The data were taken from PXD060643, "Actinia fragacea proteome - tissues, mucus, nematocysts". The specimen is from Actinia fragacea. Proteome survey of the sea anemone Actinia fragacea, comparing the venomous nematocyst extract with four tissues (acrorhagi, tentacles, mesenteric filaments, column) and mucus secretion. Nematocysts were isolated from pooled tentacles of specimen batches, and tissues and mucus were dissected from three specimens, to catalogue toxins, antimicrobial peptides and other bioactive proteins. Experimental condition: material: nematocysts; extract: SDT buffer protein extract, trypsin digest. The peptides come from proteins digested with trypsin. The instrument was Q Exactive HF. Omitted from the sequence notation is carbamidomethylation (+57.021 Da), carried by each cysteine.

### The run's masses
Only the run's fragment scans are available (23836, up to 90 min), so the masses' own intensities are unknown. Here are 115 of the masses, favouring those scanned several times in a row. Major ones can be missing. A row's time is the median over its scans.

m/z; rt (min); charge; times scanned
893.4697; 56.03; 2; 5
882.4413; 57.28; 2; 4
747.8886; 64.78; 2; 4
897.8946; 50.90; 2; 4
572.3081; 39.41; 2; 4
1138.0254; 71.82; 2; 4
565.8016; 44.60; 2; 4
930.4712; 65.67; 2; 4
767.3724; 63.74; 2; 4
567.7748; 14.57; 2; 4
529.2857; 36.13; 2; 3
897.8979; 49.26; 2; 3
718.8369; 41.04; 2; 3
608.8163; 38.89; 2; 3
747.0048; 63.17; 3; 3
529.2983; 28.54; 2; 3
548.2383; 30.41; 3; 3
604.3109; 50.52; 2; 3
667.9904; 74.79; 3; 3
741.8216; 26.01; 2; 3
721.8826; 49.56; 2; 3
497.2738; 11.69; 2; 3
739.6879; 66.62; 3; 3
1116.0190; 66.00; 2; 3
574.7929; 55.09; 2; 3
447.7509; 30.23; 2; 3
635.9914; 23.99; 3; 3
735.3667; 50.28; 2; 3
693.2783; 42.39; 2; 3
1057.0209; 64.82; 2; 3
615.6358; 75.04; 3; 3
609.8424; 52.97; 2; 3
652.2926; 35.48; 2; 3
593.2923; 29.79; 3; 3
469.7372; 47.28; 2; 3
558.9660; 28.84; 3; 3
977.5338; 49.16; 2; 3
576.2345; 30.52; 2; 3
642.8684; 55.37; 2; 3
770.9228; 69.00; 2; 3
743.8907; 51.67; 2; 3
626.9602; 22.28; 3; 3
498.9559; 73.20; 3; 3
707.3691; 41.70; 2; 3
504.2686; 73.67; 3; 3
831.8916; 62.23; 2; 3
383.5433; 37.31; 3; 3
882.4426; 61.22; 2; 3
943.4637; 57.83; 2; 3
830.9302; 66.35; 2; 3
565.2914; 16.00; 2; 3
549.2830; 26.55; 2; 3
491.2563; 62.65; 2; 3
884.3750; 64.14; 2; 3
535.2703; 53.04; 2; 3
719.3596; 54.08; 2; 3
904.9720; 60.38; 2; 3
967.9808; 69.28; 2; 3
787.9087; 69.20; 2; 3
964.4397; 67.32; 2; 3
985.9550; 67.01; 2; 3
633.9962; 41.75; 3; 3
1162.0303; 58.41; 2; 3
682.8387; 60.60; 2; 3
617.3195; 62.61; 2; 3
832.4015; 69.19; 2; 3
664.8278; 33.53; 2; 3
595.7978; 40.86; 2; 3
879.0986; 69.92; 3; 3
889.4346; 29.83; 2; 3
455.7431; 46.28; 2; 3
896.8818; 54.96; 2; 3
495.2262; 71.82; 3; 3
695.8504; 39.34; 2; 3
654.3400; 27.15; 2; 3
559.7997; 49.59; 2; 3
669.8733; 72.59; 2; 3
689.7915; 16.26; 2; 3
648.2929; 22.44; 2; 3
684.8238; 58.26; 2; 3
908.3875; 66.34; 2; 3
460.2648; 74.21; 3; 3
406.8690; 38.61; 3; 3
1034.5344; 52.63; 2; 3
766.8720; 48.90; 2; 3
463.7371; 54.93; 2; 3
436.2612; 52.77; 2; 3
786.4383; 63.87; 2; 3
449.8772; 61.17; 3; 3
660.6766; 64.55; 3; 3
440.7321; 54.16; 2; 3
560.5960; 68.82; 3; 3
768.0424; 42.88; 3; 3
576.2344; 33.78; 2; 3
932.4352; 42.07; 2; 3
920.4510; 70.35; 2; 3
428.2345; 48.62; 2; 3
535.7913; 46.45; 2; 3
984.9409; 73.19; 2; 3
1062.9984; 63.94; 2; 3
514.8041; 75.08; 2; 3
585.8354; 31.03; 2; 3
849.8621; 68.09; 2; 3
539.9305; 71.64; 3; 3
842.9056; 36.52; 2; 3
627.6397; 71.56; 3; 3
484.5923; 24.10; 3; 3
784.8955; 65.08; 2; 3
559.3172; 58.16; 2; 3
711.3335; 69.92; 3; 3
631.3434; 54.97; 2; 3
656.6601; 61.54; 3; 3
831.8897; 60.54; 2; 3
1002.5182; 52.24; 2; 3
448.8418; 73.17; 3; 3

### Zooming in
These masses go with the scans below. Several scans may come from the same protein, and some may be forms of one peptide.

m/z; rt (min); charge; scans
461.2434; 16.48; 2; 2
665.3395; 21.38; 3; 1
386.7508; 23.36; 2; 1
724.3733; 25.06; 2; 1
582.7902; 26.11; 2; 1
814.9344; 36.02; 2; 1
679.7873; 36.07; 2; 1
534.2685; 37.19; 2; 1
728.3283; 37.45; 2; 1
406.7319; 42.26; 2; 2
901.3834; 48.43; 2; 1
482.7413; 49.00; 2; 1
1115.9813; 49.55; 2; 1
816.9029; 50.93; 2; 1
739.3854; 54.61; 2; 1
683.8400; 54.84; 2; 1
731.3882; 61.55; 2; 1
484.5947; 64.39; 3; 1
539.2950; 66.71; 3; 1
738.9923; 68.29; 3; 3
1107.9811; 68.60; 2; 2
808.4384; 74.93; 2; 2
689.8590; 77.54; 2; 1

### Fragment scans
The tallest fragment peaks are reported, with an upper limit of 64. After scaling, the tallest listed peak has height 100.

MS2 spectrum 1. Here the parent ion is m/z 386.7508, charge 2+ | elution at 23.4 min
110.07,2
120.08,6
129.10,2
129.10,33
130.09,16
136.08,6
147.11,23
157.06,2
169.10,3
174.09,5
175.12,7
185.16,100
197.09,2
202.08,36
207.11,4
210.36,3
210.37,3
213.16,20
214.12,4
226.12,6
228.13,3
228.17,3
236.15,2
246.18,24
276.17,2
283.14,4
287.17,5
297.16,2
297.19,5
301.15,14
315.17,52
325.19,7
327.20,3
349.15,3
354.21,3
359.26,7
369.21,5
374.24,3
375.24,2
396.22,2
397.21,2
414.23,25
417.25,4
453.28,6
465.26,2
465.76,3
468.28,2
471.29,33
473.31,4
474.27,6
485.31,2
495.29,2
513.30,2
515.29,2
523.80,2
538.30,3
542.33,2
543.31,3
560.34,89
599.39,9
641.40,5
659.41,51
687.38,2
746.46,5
Explained peaks: 129.10 y1-H2O | 130.09 y1-NH3 | 147.11 y1 | 174.09 internal SN-CO | 185.16 a2 | 202.08 internal SN | 213.16 b2 | 228.13 internal NL | 228.17 y2-H2O | 246.18 y2 | 283.14 internal VSN-H2O | 297.16 internal SNL-H2O | 301.15 internal VSN | 315.17 internal SNL | 359.26 y3 | 396.22 b4-H2O | 397.21 b4-NH3 | 414.23 b4 | 473.31 y4 | 542.33 y5-H2O | 543.31 y5-NH3 | 560.34 y5 | 641.40 y6-H2O | 659.41 y6
Peptide: IVSNLVK, strong, 95%
Protein: Polyamine oxidase 1-like (LOC116306661, A0A6P8J550, Actinia tenebrosa)
Likely interfering peptide: IVNSFKPGAVK (3+, m/z 387.23): 327.20 b3 | 374.24 y4 | 471.29 y5 | 599.39 y6 | 746.46 y7

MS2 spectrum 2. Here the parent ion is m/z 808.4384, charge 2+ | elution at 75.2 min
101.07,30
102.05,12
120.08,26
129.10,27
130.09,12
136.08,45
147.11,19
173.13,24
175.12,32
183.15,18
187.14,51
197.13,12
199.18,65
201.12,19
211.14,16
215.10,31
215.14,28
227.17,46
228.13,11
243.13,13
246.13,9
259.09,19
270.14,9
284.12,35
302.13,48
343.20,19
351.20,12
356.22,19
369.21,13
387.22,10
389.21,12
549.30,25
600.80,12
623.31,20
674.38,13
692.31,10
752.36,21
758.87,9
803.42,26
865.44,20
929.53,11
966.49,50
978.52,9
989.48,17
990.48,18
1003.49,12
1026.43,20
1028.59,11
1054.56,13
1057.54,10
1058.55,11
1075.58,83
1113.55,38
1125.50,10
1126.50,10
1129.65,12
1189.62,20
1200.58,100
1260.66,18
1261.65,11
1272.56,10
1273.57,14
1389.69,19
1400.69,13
Explained peaks: 102.05 immonium E | 120.08 immonium F | 129.10 y1-H2O | 130.09 y1-NH3 | 147.11 y1 | 199.18 a2 | 201.12 y2-NH3 | 227.17 b2 | 356.22 b3 | 389.21 y4 | 623.31 y6 | 752.36 y7 | 865.44 y8 | 978.52 y9 | 1058.55 y10-NH3 | 1075.58 y10 | 1189.62 y11 | 1260.66 y12 | 1389.69 y13
Peptide: IIEANPLLESFGNAK, very strong, 99%
Protein: Unconventional myosin-VI-like isoform X1 (LOC116306798, A0A6P8J413, Actinia tenebrosa)

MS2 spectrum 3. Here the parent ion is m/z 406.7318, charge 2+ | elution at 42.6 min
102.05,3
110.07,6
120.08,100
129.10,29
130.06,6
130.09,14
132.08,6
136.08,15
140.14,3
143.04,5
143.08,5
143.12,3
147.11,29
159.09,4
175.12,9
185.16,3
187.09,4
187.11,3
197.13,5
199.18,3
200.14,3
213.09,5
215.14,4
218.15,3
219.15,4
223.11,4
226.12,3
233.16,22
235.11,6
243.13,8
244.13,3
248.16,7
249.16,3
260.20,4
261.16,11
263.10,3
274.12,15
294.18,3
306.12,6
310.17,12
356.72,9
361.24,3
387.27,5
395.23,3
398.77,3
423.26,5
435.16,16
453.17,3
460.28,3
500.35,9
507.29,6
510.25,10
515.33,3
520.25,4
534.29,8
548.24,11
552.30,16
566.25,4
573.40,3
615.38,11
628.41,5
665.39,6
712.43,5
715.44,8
Explained peaks: none made
Peptide: none found

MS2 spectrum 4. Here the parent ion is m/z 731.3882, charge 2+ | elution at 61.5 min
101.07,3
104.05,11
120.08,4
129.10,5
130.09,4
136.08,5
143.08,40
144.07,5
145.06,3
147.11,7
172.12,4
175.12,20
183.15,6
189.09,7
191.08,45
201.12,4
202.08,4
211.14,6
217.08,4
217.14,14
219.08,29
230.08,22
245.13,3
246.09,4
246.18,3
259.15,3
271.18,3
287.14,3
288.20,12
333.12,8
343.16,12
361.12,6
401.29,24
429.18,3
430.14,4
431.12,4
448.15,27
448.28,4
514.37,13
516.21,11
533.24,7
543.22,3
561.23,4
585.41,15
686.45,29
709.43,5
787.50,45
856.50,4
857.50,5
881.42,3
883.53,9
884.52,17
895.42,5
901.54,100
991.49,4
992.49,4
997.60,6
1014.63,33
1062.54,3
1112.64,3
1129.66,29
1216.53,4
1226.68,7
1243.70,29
Explained peaks: 104.05 immonium M | 175.12 y1 | 191.08 a2 | 202.08 internal ND-CO | 219.08 b2 | 230.08 internal ND | 246.09 internal MN | 271.18 y2-NH3 | 288.20 y2 | 333.12 b3 | 343.16 internal NDL | 361.12 internal MND | 401.29 y3 | 430.14 b4-H2O | 431.12 b4-NH3 | 448.15 b4 | 514.37 y4 | 533.24 a5 | 543.22 b5-H2O | 561.23 b5 | 585.41 y5 | 686.45 y6 | 787.50 y7 | 883.53 y8-H2O | 884.52 y8-NH3 | 901.54 y8 | 997.60 y9-NH3 | 1014.63 y9 | 1129.66 y10 | 1226.68 y11-NH3 | 1243.70 y11
Peptide: SMNDLNTTAILLR, very strong, 99%
Protein: Unconventional myosin-VI-like isoform X1 (LOC116306798, A0A6P8J413, Actinia tenebrosa)

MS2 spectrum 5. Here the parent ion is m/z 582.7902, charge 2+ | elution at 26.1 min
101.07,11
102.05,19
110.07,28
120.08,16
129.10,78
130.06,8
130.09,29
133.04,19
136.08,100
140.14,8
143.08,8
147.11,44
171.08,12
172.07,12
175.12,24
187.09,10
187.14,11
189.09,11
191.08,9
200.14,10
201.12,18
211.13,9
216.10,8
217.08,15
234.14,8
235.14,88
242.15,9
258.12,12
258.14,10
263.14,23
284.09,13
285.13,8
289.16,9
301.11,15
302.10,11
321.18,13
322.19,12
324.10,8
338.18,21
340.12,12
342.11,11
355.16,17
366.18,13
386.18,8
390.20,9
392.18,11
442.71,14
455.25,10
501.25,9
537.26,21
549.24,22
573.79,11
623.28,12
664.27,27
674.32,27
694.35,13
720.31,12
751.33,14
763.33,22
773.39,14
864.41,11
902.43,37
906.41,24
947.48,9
Explained peaks: 102.05 immonium E | 110.07 immonium H | 120.08 immonium F | 129.10 y1-H2O | 130.09 y1-NH3 | 136.08 immonium Y | 147.11 y1 | 235.14 a2 | 258.14 y2-H2O | 263.14 b2 | 285.13 internal HF | 366.18 internal EVH | 390.20 y3 | 392.18 b3 | 442.71 y7-H2O++ | 501.25 y8++ | 537.26 y4 | 573.79 p-H2O++ | 674.32 y5 | 773.39 y6 | 902.43 y7
Peptide: YVEVHFNEK, very strong, 99%
Protein: Unconventional myosin-VI-like isoform X1 (LOC116306798, A0A6P8J413, Actinia tenebrosa)

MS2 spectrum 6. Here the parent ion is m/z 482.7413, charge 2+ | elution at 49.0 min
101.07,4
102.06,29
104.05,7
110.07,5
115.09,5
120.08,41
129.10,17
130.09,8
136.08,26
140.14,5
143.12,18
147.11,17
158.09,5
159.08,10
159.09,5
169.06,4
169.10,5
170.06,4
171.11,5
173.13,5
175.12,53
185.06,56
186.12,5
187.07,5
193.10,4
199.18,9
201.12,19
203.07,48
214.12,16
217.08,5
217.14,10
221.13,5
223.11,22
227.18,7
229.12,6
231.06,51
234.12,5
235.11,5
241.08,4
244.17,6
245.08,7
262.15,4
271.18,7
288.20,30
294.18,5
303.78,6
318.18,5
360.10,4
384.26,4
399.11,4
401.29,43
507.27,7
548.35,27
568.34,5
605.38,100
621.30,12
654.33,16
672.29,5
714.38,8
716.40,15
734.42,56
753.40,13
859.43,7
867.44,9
Explained peaks: 102.06 immonium E | 120.08 immonium F | 158.09 y1-NH3 | 159.08 internal EG-CO | 169.06 internal EG-H2O | 175.12 y1 | 187.07 internal EG | 199.18 internal LI-CO | 203.07 a2 | 217.08 internal DE-CO | 227.18 internal LI | 231.06 b2 | 245.08 internal DE | 271.18 y2-NH3 | 288.20 y2 | 318.18 internal GFL | 360.10 b3 | 384.26 y3-NH3 | 399.11 b4-H2O | 401.29 y3 | 548.35 y4 | 605.38 y5 | 716.40 y6-H2O | 734.42 y6
Peptide: DDEGFLIR, very strong, 99%
Protein: Unconventional myosin-VI-like isoform X1 (LOC116306798, A0A6P8J413, Actinia tenebrosa)

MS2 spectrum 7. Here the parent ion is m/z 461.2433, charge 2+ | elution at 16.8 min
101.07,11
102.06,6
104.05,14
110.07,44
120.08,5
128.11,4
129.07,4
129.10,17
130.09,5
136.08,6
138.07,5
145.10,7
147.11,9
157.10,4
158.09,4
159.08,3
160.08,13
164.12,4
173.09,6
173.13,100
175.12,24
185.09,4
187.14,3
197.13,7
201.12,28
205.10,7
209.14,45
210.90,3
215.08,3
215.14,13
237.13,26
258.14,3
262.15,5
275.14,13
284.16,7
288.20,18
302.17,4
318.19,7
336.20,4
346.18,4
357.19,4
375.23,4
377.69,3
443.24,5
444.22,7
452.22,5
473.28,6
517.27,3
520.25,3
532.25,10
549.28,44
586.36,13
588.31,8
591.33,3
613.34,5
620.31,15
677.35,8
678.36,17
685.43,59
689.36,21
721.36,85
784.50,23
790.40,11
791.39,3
Explained peaks: 136.08 immonium Y | 158.09 y1-NH3 | 173.13 a2 | 175.12 y1 | 201.12 b2 | 275.14 y4++ | 284.16 b3-H2O | 302.17 b3 | 452.22 y3 | 532.25 y4-NH3 | 549.28 y4 | 620.31 y5 | 721.36 y6
Peptide: TVTAPYNR, very strong, 99%
Protein: Unconventional myosin-VI-like isoform X1 (LOC116306798, A0A6P8J413, Actinia tenebrosa)
Likely interfering peptide: HVVLVAQR (2+, m/z 461.29): 237.13 b2 | 336.20 b3 | 473.28 y4 | 586.36 y5 | 685.43 y6 | 784.50 y7

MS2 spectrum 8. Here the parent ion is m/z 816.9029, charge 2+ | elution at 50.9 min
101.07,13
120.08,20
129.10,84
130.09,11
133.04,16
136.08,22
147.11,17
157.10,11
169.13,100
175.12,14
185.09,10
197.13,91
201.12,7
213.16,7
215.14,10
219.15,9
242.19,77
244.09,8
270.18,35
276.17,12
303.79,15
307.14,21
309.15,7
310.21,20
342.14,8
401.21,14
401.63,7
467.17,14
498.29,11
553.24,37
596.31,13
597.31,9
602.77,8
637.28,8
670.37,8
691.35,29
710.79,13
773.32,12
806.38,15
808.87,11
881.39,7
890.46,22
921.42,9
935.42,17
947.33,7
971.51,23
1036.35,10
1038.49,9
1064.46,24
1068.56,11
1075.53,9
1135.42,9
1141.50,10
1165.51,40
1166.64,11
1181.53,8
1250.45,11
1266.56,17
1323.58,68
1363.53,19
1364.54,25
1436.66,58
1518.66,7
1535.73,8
Explained peaks: 169.13 a2 | 175.12 y1 | 197.13 b2 | 270.18 internal VLG | 310.21 b3 | 691.35 y6 | 806.38 y7 | 935.42 y8 | 1064.46 y9 | 1165.51 y10 | 1266.56 y11 | 1323.58 y12 | 1436.66 y13 | 1535.73 y14
Peptide: PVLGTTEEDMTNLGR, very strong, 99%
Protein: Polyamine oxidase 1-like (LOC116306661, A0A6P8J550, Actinia tenebrosa)

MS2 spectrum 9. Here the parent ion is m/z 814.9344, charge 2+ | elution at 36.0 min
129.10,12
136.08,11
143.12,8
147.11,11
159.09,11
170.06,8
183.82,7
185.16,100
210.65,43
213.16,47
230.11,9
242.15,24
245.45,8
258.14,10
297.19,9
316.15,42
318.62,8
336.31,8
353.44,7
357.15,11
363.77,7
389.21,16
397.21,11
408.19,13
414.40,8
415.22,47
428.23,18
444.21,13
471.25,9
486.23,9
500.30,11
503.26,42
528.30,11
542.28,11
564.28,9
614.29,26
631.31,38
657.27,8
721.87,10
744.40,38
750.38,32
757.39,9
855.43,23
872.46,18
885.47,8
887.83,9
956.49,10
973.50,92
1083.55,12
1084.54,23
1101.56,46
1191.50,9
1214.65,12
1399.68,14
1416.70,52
Explained peaks: 129.10 y1-H2O | 147.11 y1 | 185.16 a2 | 213.16 b2 | 230.11 internal QT | 242.15 internal LQ | 258.14 y2-NH3 | 316.15 internal ISD | 357.15 internal QNN | 389.21 y3 | 397.21 b4-H2O | 415.22 b4 | 444.21 internal SDLQ | 471.25 internal LQTQ | 486.23 y4-NH3 | 500.30 a5 | 503.26 y4 | 528.30 b5 | 542.28 y9-H2O++ | 614.29 y5-NH3 | 631.31 y5 | 744.40 y6 | 855.43 y7-NH3 | 872.46 y7 | 885.47 b8 | 956.49 y8-NH3 | 973.50 y8 | 1083.55 y9-H2O | 1084.54 y9-NH3 | 1101.56 y9 | 1214.65 y10 | 1399.68 y12-NH3 | 1416.70 y12
Peptide: VISDLQTQIQNNQK, very strong, 99%
Protein: Epidermal growth factor receptor substrate 15-like 1 isoform X1 (LOC116308367, A0A6P8J4M2, Actinia tenebrosa)

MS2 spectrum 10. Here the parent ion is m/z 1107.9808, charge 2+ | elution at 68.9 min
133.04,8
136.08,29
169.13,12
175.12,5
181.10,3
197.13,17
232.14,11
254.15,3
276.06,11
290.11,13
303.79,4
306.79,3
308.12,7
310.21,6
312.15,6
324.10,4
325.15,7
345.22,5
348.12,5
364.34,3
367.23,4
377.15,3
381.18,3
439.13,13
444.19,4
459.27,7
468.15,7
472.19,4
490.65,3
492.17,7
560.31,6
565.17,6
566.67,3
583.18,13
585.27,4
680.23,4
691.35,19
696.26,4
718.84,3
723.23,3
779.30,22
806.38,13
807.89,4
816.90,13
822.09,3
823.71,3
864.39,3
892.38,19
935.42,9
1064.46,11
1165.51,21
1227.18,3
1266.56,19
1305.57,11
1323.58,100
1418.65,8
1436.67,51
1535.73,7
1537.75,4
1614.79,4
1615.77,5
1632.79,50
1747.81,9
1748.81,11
Compared with scan 8, this peptide measures about 582.16 Da heavier. The peaks in common include scan 8's y7, y8, y9, y10, y11, y12, y13 and y14. Shifted by that mass: that scan's b2 to 779.30 (b7 here), b3 to 892.38 (b8 here).
Explained peaks: 133.04 immonium C(cam) | 136.08 immonium Y | 169.13 internal PV-CO | 175.12 y1 | 197.13 internal PV | 232.14 y2 | 276.06 internal CD | 290.11 b3-H2O | 308.12 b3 | 310.21 internal PVL | 312.15 internal DPV | 324.10 internal YC | 345.22 y3 | 348.12 internal DMT | 367.23 internal PVLG | 439.13 internal YCD | 459.27 y4 | 468.15 b4 | 472.19 internal CDPV | 560.31 y5 | 565.17 b5-H2O | 583.18 b5 | 680.23 b6 | 691.35 y6 | 718.84 y13++ | 779.30 b7 | 806.38 y7 | 807.89 y15-H2O++ | 816.90 y15++ | 864.39 a8 | 892.38 b8 | 935.42 y8 | 1064.46 y9 | 1165.51 y10 | 1266.56 y11 | 1305.57 y12-H2O | 1323.58 y12 | 1418.65 y13-H2O | 1436.67 y13 | 1535.73 y14 | 1614.79 y15-H2O | 1615.77 y15-NH3 | 1632.79 y15 | 1747.81 y16 | 1748.81 y16 isotope
Peptide: GSYCDPVLGTTEEDMTNLGR, very strong, 99%
Protein: Polyamine oxidase 1-like (LOC116306661, A0A6P8J550, Actinia tenebrosa)

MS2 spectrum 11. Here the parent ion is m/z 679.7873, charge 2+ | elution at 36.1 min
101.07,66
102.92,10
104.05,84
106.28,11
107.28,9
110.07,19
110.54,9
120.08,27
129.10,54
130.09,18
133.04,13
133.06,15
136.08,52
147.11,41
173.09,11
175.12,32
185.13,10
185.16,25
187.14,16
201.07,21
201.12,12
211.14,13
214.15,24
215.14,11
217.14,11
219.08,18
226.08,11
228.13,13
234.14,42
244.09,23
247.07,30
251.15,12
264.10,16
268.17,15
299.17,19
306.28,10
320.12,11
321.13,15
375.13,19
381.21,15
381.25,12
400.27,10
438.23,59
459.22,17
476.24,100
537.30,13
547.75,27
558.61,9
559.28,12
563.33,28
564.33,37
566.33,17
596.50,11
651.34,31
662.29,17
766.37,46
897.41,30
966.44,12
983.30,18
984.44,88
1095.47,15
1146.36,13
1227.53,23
Explained peaks: 101.07 immonium Q | 104.05 immonium M | 120.08 immonium F | 129.10 y1-H2O | 130.09 y1-NH3 | 147.11 y1 | 219.08 a2 | 234.14 y2 | 244.09 internal DQ | 247.07 b2 | 375.13 b3 | 381.21 y3 | 438.23 y4 | 537.30 y5 | 547.75 y10-H2O++ | 651.34 y6 | 766.37 y7 | 897.41 y8 | 966.44 y9-H2O | 984.44 y9 | 1095.47 y10-NH3 | 1227.53 y11
Peptide: MDQSMDNVGFSK, very strong, 99%
Protein: Unconventional myosin-VI-like isoform X1 (LOC116306798, A0A6P8J413, Actinia tenebrosa)

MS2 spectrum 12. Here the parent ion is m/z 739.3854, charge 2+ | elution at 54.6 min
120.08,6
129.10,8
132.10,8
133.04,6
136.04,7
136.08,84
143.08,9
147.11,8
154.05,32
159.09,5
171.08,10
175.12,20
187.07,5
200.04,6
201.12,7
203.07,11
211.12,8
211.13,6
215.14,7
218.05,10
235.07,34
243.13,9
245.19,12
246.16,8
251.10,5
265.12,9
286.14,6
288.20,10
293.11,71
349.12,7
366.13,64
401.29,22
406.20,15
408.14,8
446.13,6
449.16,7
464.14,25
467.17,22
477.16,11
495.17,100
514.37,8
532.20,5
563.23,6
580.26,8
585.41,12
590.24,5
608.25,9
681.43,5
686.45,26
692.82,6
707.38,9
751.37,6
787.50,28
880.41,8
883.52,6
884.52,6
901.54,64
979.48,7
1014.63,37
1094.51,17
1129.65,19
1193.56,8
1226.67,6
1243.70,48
Compared with scan 4, the neutral mass is about 15.99 Da heavier. Shared peaks include scan 4's y4, y5, y6, y7, y8, y9, y10 and y11. Shifted by that mass: scan 4's b2 to 235.07, b3 to 349.12, b4 to 464.14.
Explained peaks: 171.08 b2-CH4SO | 175.12 y1 | 235.07 b2 | 288.20 y2 | 349.12 b3 | 401.29 y3 | 446.13 b4-H2O | 464.14 b4 | 514.37 y4 | 585.41 y5 | 686.45 y6 | 707.38 p-CH4SO++ | 787.50 y7 | 884.52 y8-NH3 | 901.54 y8 | 1014.63 y9 | 1129.65 y10 | 1226.67 y11-NH3 | 1243.70 y11
Peptide: SM(+15.99)NDLNTTAILLR, very strong, 99%
Protein: Unconventional myosin-VI-like isoform X1 (LOC116306798, A0A6P8J413, Actinia tenebrosa)

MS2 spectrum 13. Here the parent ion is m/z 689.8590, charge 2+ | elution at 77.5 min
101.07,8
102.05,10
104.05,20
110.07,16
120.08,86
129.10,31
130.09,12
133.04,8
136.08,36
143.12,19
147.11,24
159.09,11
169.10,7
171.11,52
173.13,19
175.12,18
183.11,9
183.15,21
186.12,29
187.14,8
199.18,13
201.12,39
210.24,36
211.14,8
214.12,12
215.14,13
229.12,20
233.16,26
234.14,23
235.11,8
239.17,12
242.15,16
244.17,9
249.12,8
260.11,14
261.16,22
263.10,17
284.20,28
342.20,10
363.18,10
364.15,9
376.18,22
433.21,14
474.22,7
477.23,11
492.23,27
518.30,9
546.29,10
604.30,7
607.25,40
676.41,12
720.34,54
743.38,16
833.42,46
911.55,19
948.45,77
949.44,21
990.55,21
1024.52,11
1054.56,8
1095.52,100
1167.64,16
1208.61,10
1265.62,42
Explained peaks: 102.05 immonium E | 120.08 immonium F | 129.10 y1-H2O | 130.09 y1-NH3 | 143.12 a2 | 147.11 y1 | 171.11 b2 | 201.12 internal DI-CO | 229.12 internal DI | 233.16 internal IF-CO | 234.14 y2 | 235.11 internal FD-CO | 261.16 internal IF | 263.10 internal FD | 284.20 b3 | 342.20 internal DIL | 363.18 y3 | 376.18 internal IFD | 433.21 internal GIFD | 474.22 y4-H2O | 492.23 y4 | 518.30 a5 | 546.29 b5 | 607.25 y5 | 720.34 y6 | 833.42 y7 | 948.45 y8 | 1095.52 y9 | 1208.61 y10 | 1265.62 y11
Peptide: IGIFDILDEESK, very strong, 99%
Protein: Unconventional myosin-VI-like isoform X1 (LOC116306798, A0A6P8J413, Actinia tenebrosa)

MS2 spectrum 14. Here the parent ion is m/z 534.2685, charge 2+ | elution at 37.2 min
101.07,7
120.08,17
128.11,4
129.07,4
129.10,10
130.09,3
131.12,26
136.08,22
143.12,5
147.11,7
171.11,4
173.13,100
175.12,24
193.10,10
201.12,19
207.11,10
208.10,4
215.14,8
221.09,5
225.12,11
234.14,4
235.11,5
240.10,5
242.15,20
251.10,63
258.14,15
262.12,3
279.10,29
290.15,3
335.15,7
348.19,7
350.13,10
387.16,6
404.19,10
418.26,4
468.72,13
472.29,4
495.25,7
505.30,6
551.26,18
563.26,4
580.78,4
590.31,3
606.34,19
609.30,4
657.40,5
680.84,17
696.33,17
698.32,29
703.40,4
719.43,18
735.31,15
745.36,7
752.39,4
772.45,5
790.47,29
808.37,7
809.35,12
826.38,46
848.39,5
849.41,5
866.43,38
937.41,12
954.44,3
Explained peaks: 101.07 immonium Q | 120.08 immonium F | 175.12 y1 | 225.12 b2-NH3 | 242.15 b2 | 290.15 y2 | 387.16 y3-NH3 | 404.19 y3 | 468.72 y7-H2O++ | 551.26 y4 | 698.32 y5 | 808.37 y6-H2O | 809.35 y6-NH3 | 826.38 y6 | 937.41 y7-NH3 | 954.44 y7
Peptide: LQQFFNDR, very strong, 99%
Protein: Unconventional myosin-VI-like isoform X1 (LOC116306798, A0A6P8J413, Actinia tenebrosa)
Likely interfering peptide: SIGLSNFNSK (2+, m/z 533.78): 147.11 y1 | 201.12 b2 | 234.14 y2 | 258.14 b3 | 348.19 y3 | 495.25 y4 | 609.30 y5 | 696.33 y6 | 866.43 y8

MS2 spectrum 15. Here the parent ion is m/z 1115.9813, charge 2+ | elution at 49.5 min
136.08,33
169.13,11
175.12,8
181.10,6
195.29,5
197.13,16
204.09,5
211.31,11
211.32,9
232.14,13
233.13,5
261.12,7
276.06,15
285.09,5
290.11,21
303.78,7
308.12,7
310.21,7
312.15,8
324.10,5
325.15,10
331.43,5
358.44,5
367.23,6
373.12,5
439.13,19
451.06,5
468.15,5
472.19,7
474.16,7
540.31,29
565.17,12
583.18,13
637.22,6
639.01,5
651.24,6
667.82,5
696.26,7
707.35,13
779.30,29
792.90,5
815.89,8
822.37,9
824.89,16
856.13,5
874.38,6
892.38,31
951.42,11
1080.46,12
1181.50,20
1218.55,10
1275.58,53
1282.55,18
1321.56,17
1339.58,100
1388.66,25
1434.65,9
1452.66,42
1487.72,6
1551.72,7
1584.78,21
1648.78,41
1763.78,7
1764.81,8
Relative to scan 10, the neutral mass is about 16.00 Da heavier. Shared peaks include scan 10's b3, b4, b5, b7, b8, y1 and y2. Shifted by that mass: scan 10's y6 to 707.35, y7 to 822.37, y8 to 951.42, y9 to 1080.46, y10 to 1181.50.
Explained peaks: 136.08 immonium Y | 169.13 internal PV-CO | 175.12 y1 | 197.13 internal PV | 232.14 y2 | 276.06 internal CD | 290.11 b3-H2O | 308.12 b3 | 310.21 internal PVL | 312.15 internal DPV | 324.10 internal YC | 367.23 internal PVLG | 373.12 internal CDP | 439.13 internal YCD | 468.15 b4 | 472.19 internal CDPV | 565.17 b5-H2O | 583.18 b5 | 707.35 y6 | 779.30 b7 | 792.90 y15-CH4SO++ | 815.89 y15-H2O++ | 822.37 y7 | 824.89 y15++ | 874.38 b8-H2O | 892.38 b8 | 951.42 y8 | 1080.46 y9 | 1181.50 y10 | 1218.55 y11-CH4SO | 1275.58 y12-CH4SO | 1282.55 y11 | 1321.56 y12-H2O | 1339.58 y12 | 1388.66 y13-CH4SO | 1434.65 y13-H2O | 1452.66 y13 | 1487.72 y14-CH4SO | 1551.72 y14 | 1584.78 y15-CH4SO | 1648.78 y15
Peptide: GSYCDPVLGTTEEDM(+15.99)TNLGR, very strong, 99%
Protein: Polyamine oxidase 1-like (LOC116306661, A0A6P8J550, Actinia tenebrosa)

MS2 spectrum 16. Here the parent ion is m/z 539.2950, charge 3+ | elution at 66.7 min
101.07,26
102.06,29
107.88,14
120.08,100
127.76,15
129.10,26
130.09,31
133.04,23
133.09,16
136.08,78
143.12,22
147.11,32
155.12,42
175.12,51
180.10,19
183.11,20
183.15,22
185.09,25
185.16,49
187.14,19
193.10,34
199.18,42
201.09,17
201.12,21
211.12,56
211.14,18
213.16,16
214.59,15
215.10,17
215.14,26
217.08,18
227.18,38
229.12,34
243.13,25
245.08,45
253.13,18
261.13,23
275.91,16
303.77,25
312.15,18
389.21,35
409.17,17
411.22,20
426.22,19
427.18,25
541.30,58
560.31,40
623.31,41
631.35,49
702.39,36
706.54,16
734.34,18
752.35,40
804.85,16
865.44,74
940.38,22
The same neutral mass as scan 2, in a different charge state, but 8 min earlier. Shared peaks include that scan's b2, y1, y4, y6, y7 and y8.
Explained peaks: 102.06 immonium E | 120.08 immonium F | 129.10 y1-H2O | 130.09 y1-NH3 | 147.11 y1 | 199.18 a2 | 201.12 y2-NH3 | 227.18 b2 | 312.15 y6++ | 389.21 y4 | 541.30 b5 | 623.31 y6 | 734.34 y7-H2O | 752.35 y7 | 865.44 y8
Peptide: IIEANPLLESFGNAK, very strong, 99%
Protein: Unconventional myosin-VI-like isoform X1 (LOC116306798, A0A6P8J413, Actinia tenebrosa)

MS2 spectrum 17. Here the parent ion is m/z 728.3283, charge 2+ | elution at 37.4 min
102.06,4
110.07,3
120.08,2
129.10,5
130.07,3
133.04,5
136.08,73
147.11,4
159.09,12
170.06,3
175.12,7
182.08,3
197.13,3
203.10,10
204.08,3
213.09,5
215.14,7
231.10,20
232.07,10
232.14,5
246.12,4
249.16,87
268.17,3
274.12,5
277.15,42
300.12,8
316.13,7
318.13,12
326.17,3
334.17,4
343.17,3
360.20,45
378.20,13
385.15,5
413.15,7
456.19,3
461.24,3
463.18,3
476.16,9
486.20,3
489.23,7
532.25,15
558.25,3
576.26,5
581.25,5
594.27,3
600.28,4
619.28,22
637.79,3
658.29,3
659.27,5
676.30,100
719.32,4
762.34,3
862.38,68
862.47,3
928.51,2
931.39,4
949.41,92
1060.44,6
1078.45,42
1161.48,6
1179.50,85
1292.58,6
Explained peaks: 102.06 immonium E | 136.08 immonium Y | 159.09 immonium W | 175.12 y1 | 197.13 internal LT-H2O | 203.10 internal TE-CO | 213.09 internal TE-H2O | 215.14 internal LT | 231.10 internal TE | 232.14 y2 | 246.12 internal SW-CO | 249.16 a2 | 274.12 internal SW | 277.15 b2 | 300.12 internal TES-H2O | 318.13 internal TES | 343.17 y3-NH3 | 360.20 y3 | 378.20 b3 | 489.23 b4-H2O | 532.25 y5 | 576.26 b5-H2O | 581.25 y11-H2O++ | 594.27 b5 | 619.28 y6 | 637.79 y12-H2O++ | 658.29 y7-H2O | 659.27 y7-NH3 | 676.30 y7 | 719.32 p-H2O++ | 762.34 b6-H2O | 862.38 y8 | 931.39 y9-H2O | 949.41 y9 | 1060.44 y10-H2O | 1078.45 y10 | 1161.48 y11-H2O | 1179.50 y11 | 1292.58 y12
Peptide: YLTESWGSGDQGR, very strong, 99%
Protein: Unconventional myosin-VI-like isoform X1 (LOC116306798, A0A6P8J413, Actinia tenebrosa)

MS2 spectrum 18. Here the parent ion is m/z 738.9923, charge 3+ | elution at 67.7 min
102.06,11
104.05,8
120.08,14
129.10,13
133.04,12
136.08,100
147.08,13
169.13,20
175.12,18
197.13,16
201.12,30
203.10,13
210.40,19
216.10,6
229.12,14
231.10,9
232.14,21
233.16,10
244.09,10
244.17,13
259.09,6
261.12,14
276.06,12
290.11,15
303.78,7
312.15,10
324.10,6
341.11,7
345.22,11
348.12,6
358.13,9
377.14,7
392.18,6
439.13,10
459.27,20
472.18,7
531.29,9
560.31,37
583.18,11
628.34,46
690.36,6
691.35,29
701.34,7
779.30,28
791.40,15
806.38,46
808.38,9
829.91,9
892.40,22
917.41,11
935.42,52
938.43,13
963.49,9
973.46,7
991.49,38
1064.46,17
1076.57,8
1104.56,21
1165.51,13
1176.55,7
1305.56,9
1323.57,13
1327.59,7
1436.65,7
The same neutral mass as scan 10, in a different charge state. Shared peaks include that scan's y4, y5, y6, y7, y8, y9, y10 and y12.
Explained peaks: 102.06 immonium E | 104.05 immonium M | 133.04 immonium C(cam) | 136.08 immonium Y | 169.13 internal PV-CO | 175.12 y1 | 197.13 internal PV | 203.10 internal TT | 216.10 internal TN | 231.10 internal TE | 232.14 y2 | 259.09 internal EE | 276.06 internal CD | 290.11 b3-H2O | 312.15 internal DPV | 324.10 internal YC | 345.22 y3 | 439.13 internal YCD | 459.27 y4 | 472.18 internal CDPV | 560.31 y5 | 583.18 b5 | 691.35 y6 | 779.30 b7 | 806.38 y7 | 808.38 y15-NH3++ | 917.41 y8-H2O | 935.42 y8 | 1064.46 y9 | 1165.51 y10 | 1305.56 y12-H2O | 1323.57 y12
Peptide: GSYCDPVLGTTEEDMTNLGR, very strong, 99%
Protein: Polyamine oxidase 1-like (LOC116306661, A0A6P8J550, Actinia tenebrosa)
Likely interfering peptide: DLYANTVLSGGSTM(+15.99)YPGIADR (3+, m/z 739.69): 229.12 b2 | 392.18 b3 | 531.29 y5 | 628.34 y6 | 791.40 y7 | 938.43 y8 | 1327.59 y13

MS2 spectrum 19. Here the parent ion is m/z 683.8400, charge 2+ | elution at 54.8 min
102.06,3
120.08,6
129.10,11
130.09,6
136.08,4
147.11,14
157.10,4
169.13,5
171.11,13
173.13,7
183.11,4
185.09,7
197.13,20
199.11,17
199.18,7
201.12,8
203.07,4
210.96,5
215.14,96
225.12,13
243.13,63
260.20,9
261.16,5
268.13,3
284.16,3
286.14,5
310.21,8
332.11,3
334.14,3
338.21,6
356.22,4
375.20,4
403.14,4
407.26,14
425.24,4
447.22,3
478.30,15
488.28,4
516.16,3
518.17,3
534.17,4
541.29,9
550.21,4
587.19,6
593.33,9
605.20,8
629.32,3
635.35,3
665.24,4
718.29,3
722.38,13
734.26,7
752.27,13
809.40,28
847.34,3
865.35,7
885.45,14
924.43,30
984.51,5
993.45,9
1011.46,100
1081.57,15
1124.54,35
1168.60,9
Explained peaks: 102.06 a1 | 120.08 immonium F | 129.10 y1-H2O | 130.09 y1-NH3 | 147.11 y1 | 173.13 internal IS-CO | 183.11 internal IS-H2O | 201.12 internal IS | 203.07 internal SD | 215.14 a2 | 225.12 b2-H2O | 243.13 b2 | 260.20 y2 | 332.11 internal DSE | 334.14 internal DAF | 338.21 b3-H2O | 356.22 b3 | 403.14 internal SEDA | 407.26 y3 | 425.24 b4-H2O | 447.22 internal DAFI | 478.30 y4 | 593.33 y5 | 809.40 y7 | 924.43 y8 | 993.45 y9-H2O | 1011.46 y9 | 1124.54 y10
Peptide: ELISDSEDAFIK, very strong, 99%
Protein: Unconventional myosin-VI-like isoform X1 (LOC116306798, A0A6P8J413, Actinia tenebrosa)

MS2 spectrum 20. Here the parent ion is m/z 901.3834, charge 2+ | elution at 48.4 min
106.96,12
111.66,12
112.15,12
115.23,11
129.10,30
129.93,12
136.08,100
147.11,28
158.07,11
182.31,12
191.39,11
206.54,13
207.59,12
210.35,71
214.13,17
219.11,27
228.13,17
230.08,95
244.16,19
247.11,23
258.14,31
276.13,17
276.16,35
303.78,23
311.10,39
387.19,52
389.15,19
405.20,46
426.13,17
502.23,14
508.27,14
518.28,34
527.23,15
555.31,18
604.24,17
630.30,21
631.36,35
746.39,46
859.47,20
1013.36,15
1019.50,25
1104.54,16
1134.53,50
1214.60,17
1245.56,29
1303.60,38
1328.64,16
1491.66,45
Explained peaks: 129.10 y1-H2O | 136.08 immonium Y | 147.11 y1 | 247.11 b2-CH4SO | 258.14 y2-H2O | 276.16 y2 | 311.10 b2 | 387.19 y3-H2O | 389.15 internal DCI | 405.20 y3 | 426.13 b3 | 502.23 internal CIDL | 518.28 y4 | 604.24 b5-CH4SO | 631.36 y5 | 746.39 y6 | 859.47 y7 | 1019.50 y8 | 1134.53 y9 | 1245.56 y10-NH3 | 1491.66 y12
Peptide: YM(+15.99)DNQDCIDLIEEK, very strong, 99%
Protein: Unconventional myosin-VI-like isoform X1 (LOC116306798, A0A6P8J413, Actinia tenebrosa)

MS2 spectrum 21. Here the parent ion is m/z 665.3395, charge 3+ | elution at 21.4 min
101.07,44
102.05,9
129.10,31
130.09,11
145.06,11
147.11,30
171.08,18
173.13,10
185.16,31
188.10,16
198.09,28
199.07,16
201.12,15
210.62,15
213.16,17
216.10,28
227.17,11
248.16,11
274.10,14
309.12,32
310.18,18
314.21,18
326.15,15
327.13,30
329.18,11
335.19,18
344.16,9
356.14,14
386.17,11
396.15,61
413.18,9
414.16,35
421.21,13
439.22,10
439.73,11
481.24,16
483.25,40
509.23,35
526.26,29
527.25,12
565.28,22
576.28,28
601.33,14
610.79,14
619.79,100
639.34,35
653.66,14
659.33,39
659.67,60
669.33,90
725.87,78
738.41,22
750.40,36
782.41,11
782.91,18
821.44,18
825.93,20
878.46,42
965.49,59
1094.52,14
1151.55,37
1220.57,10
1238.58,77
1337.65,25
Explained peaks: 101.07 a1 | 102.05 immonium E | 129.10 y1-H2O | 130.09 y1-NH3 | 145.06 internal SG | 147.11 y1 | 173.13 internal SI-CO | 185.16 internal IV-CO | 188.10 a2 | 198.09 b2-H2O | 199.07 b2-NH3 | 201.12 internal SI | 213.16 internal IV | 216.10 b2 | 227.17 internal II | 248.16 y2 | 274.10 internal SGE | 314.21 internal SII | 326.15 b3-H2O | 327.13 b3-NH3 | 329.18 internal QSI | 335.19 y3 | 344.16 b3 | 413.18 b4-H2O | 414.16 b4-NH3 | 439.73 y9++ | 483.25 y10++ | 526.26 b5-H2O | 527.25 b5-NH3 | 565.28 y5 | 576.28 y12++ | 610.79 y13-H2O++ | 619.79 y13++ | 639.34 b6-H2O | 659.33 p-H2O+++ | 659.67 p-NH3+++ | 669.33 y14++ | 725.87 y15++ | 738.41 b7-H2O | 750.40 y7 | 782.41 y16++ | 782.91 y16++ isotope | 821.44 y8 | 825.93 y17++ | 878.46 y9 | 965.49 y10 | 1094.52 y11 | 1151.55 y12 | 1220.57 y13-H2O | 1238.58 y13 | 1337.65 y14
Peptide: QSQSIIVSGESGAGKTESTK, very strong, 99%
Protein: Unconventional myosin-VI-like isoform X1 (LOC116306798, A0A6P8J413, Actinia tenebrosa)

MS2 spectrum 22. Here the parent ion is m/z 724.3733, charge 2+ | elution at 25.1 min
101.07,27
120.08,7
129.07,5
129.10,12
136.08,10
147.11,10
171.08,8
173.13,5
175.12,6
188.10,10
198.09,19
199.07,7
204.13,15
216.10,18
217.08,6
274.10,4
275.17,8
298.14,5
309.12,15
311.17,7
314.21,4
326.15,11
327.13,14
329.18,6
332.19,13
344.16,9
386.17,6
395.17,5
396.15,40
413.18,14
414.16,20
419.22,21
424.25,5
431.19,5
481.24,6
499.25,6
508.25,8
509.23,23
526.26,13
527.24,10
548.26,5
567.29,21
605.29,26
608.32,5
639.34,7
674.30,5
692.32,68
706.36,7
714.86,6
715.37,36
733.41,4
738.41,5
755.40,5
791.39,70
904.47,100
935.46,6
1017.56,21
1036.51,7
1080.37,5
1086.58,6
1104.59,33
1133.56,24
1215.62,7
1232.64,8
Against scan 21, the neutral mass is about 546.26 Da lighter. Shared peaks include that scan's b2, b3 and y1. Shifted by that mass: scan 21's y7 to 204.13 (y2 here), y8 to 275.17 (y3 here), y9 to 332.19 (y4 here), y10 to 419.22 (y5 here), y11 to 548.26 (y6 here).
Explained peaks: 101.07 a1 | 129.07 internal GA | 129.10 y1-H2O | 147.11 y1 | 188.10 a2 | 198.09 b2-H2O | 199.07 b2-NH3 | 204.13 y2 | 216.10 b2 | 217.08 internal ES | 274.10 internal SGE | 275.17 y3 | 311.17 internal QSI-H2O | 314.21 internal SII | 326.15 b3-H2O | 327.13 b3-NH3 | 329.18 internal QSI | 332.19 y4 | 344.16 b3 | 413.18 b4-H2O | 414.16 b4-NH3 | 419.22 y5 | 431.19 b4 | 526.26 b5-H2O | 527.24 b5-NH3 | 548.26 y6 | 605.29 y7 | 608.32 y13-NH3++ | 639.34 b6-H2O | 674.30 y8-H2O | 692.32 y8 | 715.37 p-H2O++ | 738.41 b7-H2O | 791.39 y9 | 904.47 y10 | 1017.56 y11 | 1086.58 y12-H2O | 1104.59 y12 | 1215.62 y13-NH3 | 1232.64 y13
Peptide: QSQSIIVSGESGAGK, very strong, 99%
Protein: Unconventional myosin-VI-like isoform X1 (LOC116306798, A0A6P8J413, Actinia tenebrosa)

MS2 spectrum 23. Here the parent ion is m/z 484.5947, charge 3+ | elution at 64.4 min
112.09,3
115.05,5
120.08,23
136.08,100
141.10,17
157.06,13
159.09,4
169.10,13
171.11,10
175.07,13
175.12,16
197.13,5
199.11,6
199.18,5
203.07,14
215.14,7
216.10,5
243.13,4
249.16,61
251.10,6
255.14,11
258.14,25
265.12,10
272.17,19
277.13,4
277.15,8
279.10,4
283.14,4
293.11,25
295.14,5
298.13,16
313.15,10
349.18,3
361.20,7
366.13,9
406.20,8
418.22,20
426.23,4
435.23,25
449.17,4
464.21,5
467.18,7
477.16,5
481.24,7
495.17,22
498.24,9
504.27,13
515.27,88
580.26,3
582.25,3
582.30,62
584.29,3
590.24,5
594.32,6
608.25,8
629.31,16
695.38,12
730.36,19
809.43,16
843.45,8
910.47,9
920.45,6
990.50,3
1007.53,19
Explained peaks: 112.09 immonium R-NH3 | 120.08 immonium F | 136.08 immonium Y | 141.10 internal PA-CO | 169.10 internal PA | 171.11 internal PT-CO | 175.12 y1 | 199.11 internal PT | 216.10 internal TN | 249.16 a2 | 255.14 y2-NH3 | 272.17 y2 | 277.15 b2 | 283.14 y4-NH3++ | 295.14 internal PTN-H2O | 313.15 internal PTN | 426.23 internal PTNI | 435.23 y3 | 481.24 internal PAPTN | 504.27 y8++ | 582.30 y4 | 594.32 internal PAPTNI | 695.38 y5 | 809.43 y6 | 910.47 y7 | 990.50 y8-NH3 | 1007.53 y8
Peptide: YIPAPTNIFYPR, very strong, 99%
Protein: Polyamine oxidase 1-like (LOC116306661, A0A6P8J550, Actinia tenebrosa)

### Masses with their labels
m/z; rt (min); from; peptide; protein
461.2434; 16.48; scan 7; TVTAPYNR; Unconventional myosin-VI-like isoform X1 (A0A6P8J413)
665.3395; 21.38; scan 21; QSQSIIVSGESGAGKTESTK; Unconventional myosin-VI-like isoform X1 (A0A6P8J413)
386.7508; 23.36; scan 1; IVSNLVK; Polyamine oxidase 1-like (A0A6P8J550)
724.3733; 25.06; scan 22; QSQSIIVSGESGAGK; Unconventional myosin-VI-like isoform X1 (A0A6P8J413)
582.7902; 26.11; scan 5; YVEVHFNEK; Unconventional myosin-VI-like isoform X1 (A0A6P8J413)
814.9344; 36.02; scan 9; VISDLQTQIQNNQK; Epidermal growth factor receptor substrate 15-like 1 isoform X1 (A0A6P8J4M2)
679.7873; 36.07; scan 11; MDQSMDNVGFSK; Unconventional myosin-VI-like isoform X1 (A0A6P8J413)
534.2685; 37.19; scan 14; LQQFFNDR; Unconventional myosin-VI-like isoform X1 (A0A6P8J413)
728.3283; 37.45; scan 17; YLTESWGSGDQGR; Unconventional myosin-VI-like isoform X1 (A0A6P8J413)
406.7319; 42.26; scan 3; no label; -
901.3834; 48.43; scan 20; YM(+15.99)DNQDCIDLIEEK; Unconventional myosin-VI-like isoform X1 (A0A6P8J413)
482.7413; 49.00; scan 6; DDEGFLIR; Unconventional myosin-VI-like isoform X1 (A0A6P8J413)
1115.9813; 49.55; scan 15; GSYCDPVLGTTEEDM(+15.99)TNLGR; Polyamine oxidase 1-like (A0A6P8J550)
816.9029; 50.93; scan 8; PVLGTTEEDMTNLGR; Polyamine oxidase 1-like (A0A6P8J550)
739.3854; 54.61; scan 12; SM(+15.99)NDLNTTAILLR; Unconventional myosin-VI-like isoform X1 (A0A6P8J413)
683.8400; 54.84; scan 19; ELISDSEDAFIK; Unconventional myosin-VI-like isoform X1 (A0A6P8J413)
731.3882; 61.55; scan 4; SMNDLNTTAILLR; Unconventional myosin-VI-like isoform X1 (A0A6P8J413)
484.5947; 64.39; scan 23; YIPAPTNIFYPR; Polyamine oxidase 1-like (A0A6P8J550)
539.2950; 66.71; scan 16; IIEANPLLESFGNAK; Unconventional myosin-VI-like isoform X1 (A0A6P8J413)
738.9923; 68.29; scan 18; GSYCDPVLGTTEEDMTNLGR; Polyamine oxidase 1-like (A0A6P8J550)
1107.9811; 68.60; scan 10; GSYCDPVLGTTEEDMTNLGR; Polyamine oxidase 1-like (A0A6P8J550)
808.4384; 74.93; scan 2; IIEANPLLESFGNAK; Unconventional myosin-VI-like isoform X1 (A0A6P8J413)
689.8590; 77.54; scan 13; IGIFDILDEESK; Unconventional myosin-VI-like isoform X1 (A0A6P8J413)

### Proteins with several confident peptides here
- Scans 1, 8, 10, 15, 18 and 23: 4 peptides of Polyamine oxidase 1-like (LOC116306661, A0A6P8J550, Actinia tenebrosa). These scans cover residues 164-175, 184-203 and 235-241 of its 247 residues.
- Scans 2, 4, 5, 6, 7, 11, 12, 13, 14, 16, 17, 19, 20, 21 and 22: 13 peptides of Unconventional myosin-VI-like isoform X1 (LOC116306798, A0A6P8J413, Actinia tenebrosa). These scans cover residues 40-47, 143-162, 167-179, 184-198, 211-219, 295-306, 343-355, 463-470, 491-504, 506-517, 556-563 and 590-601 of its 1242 residues.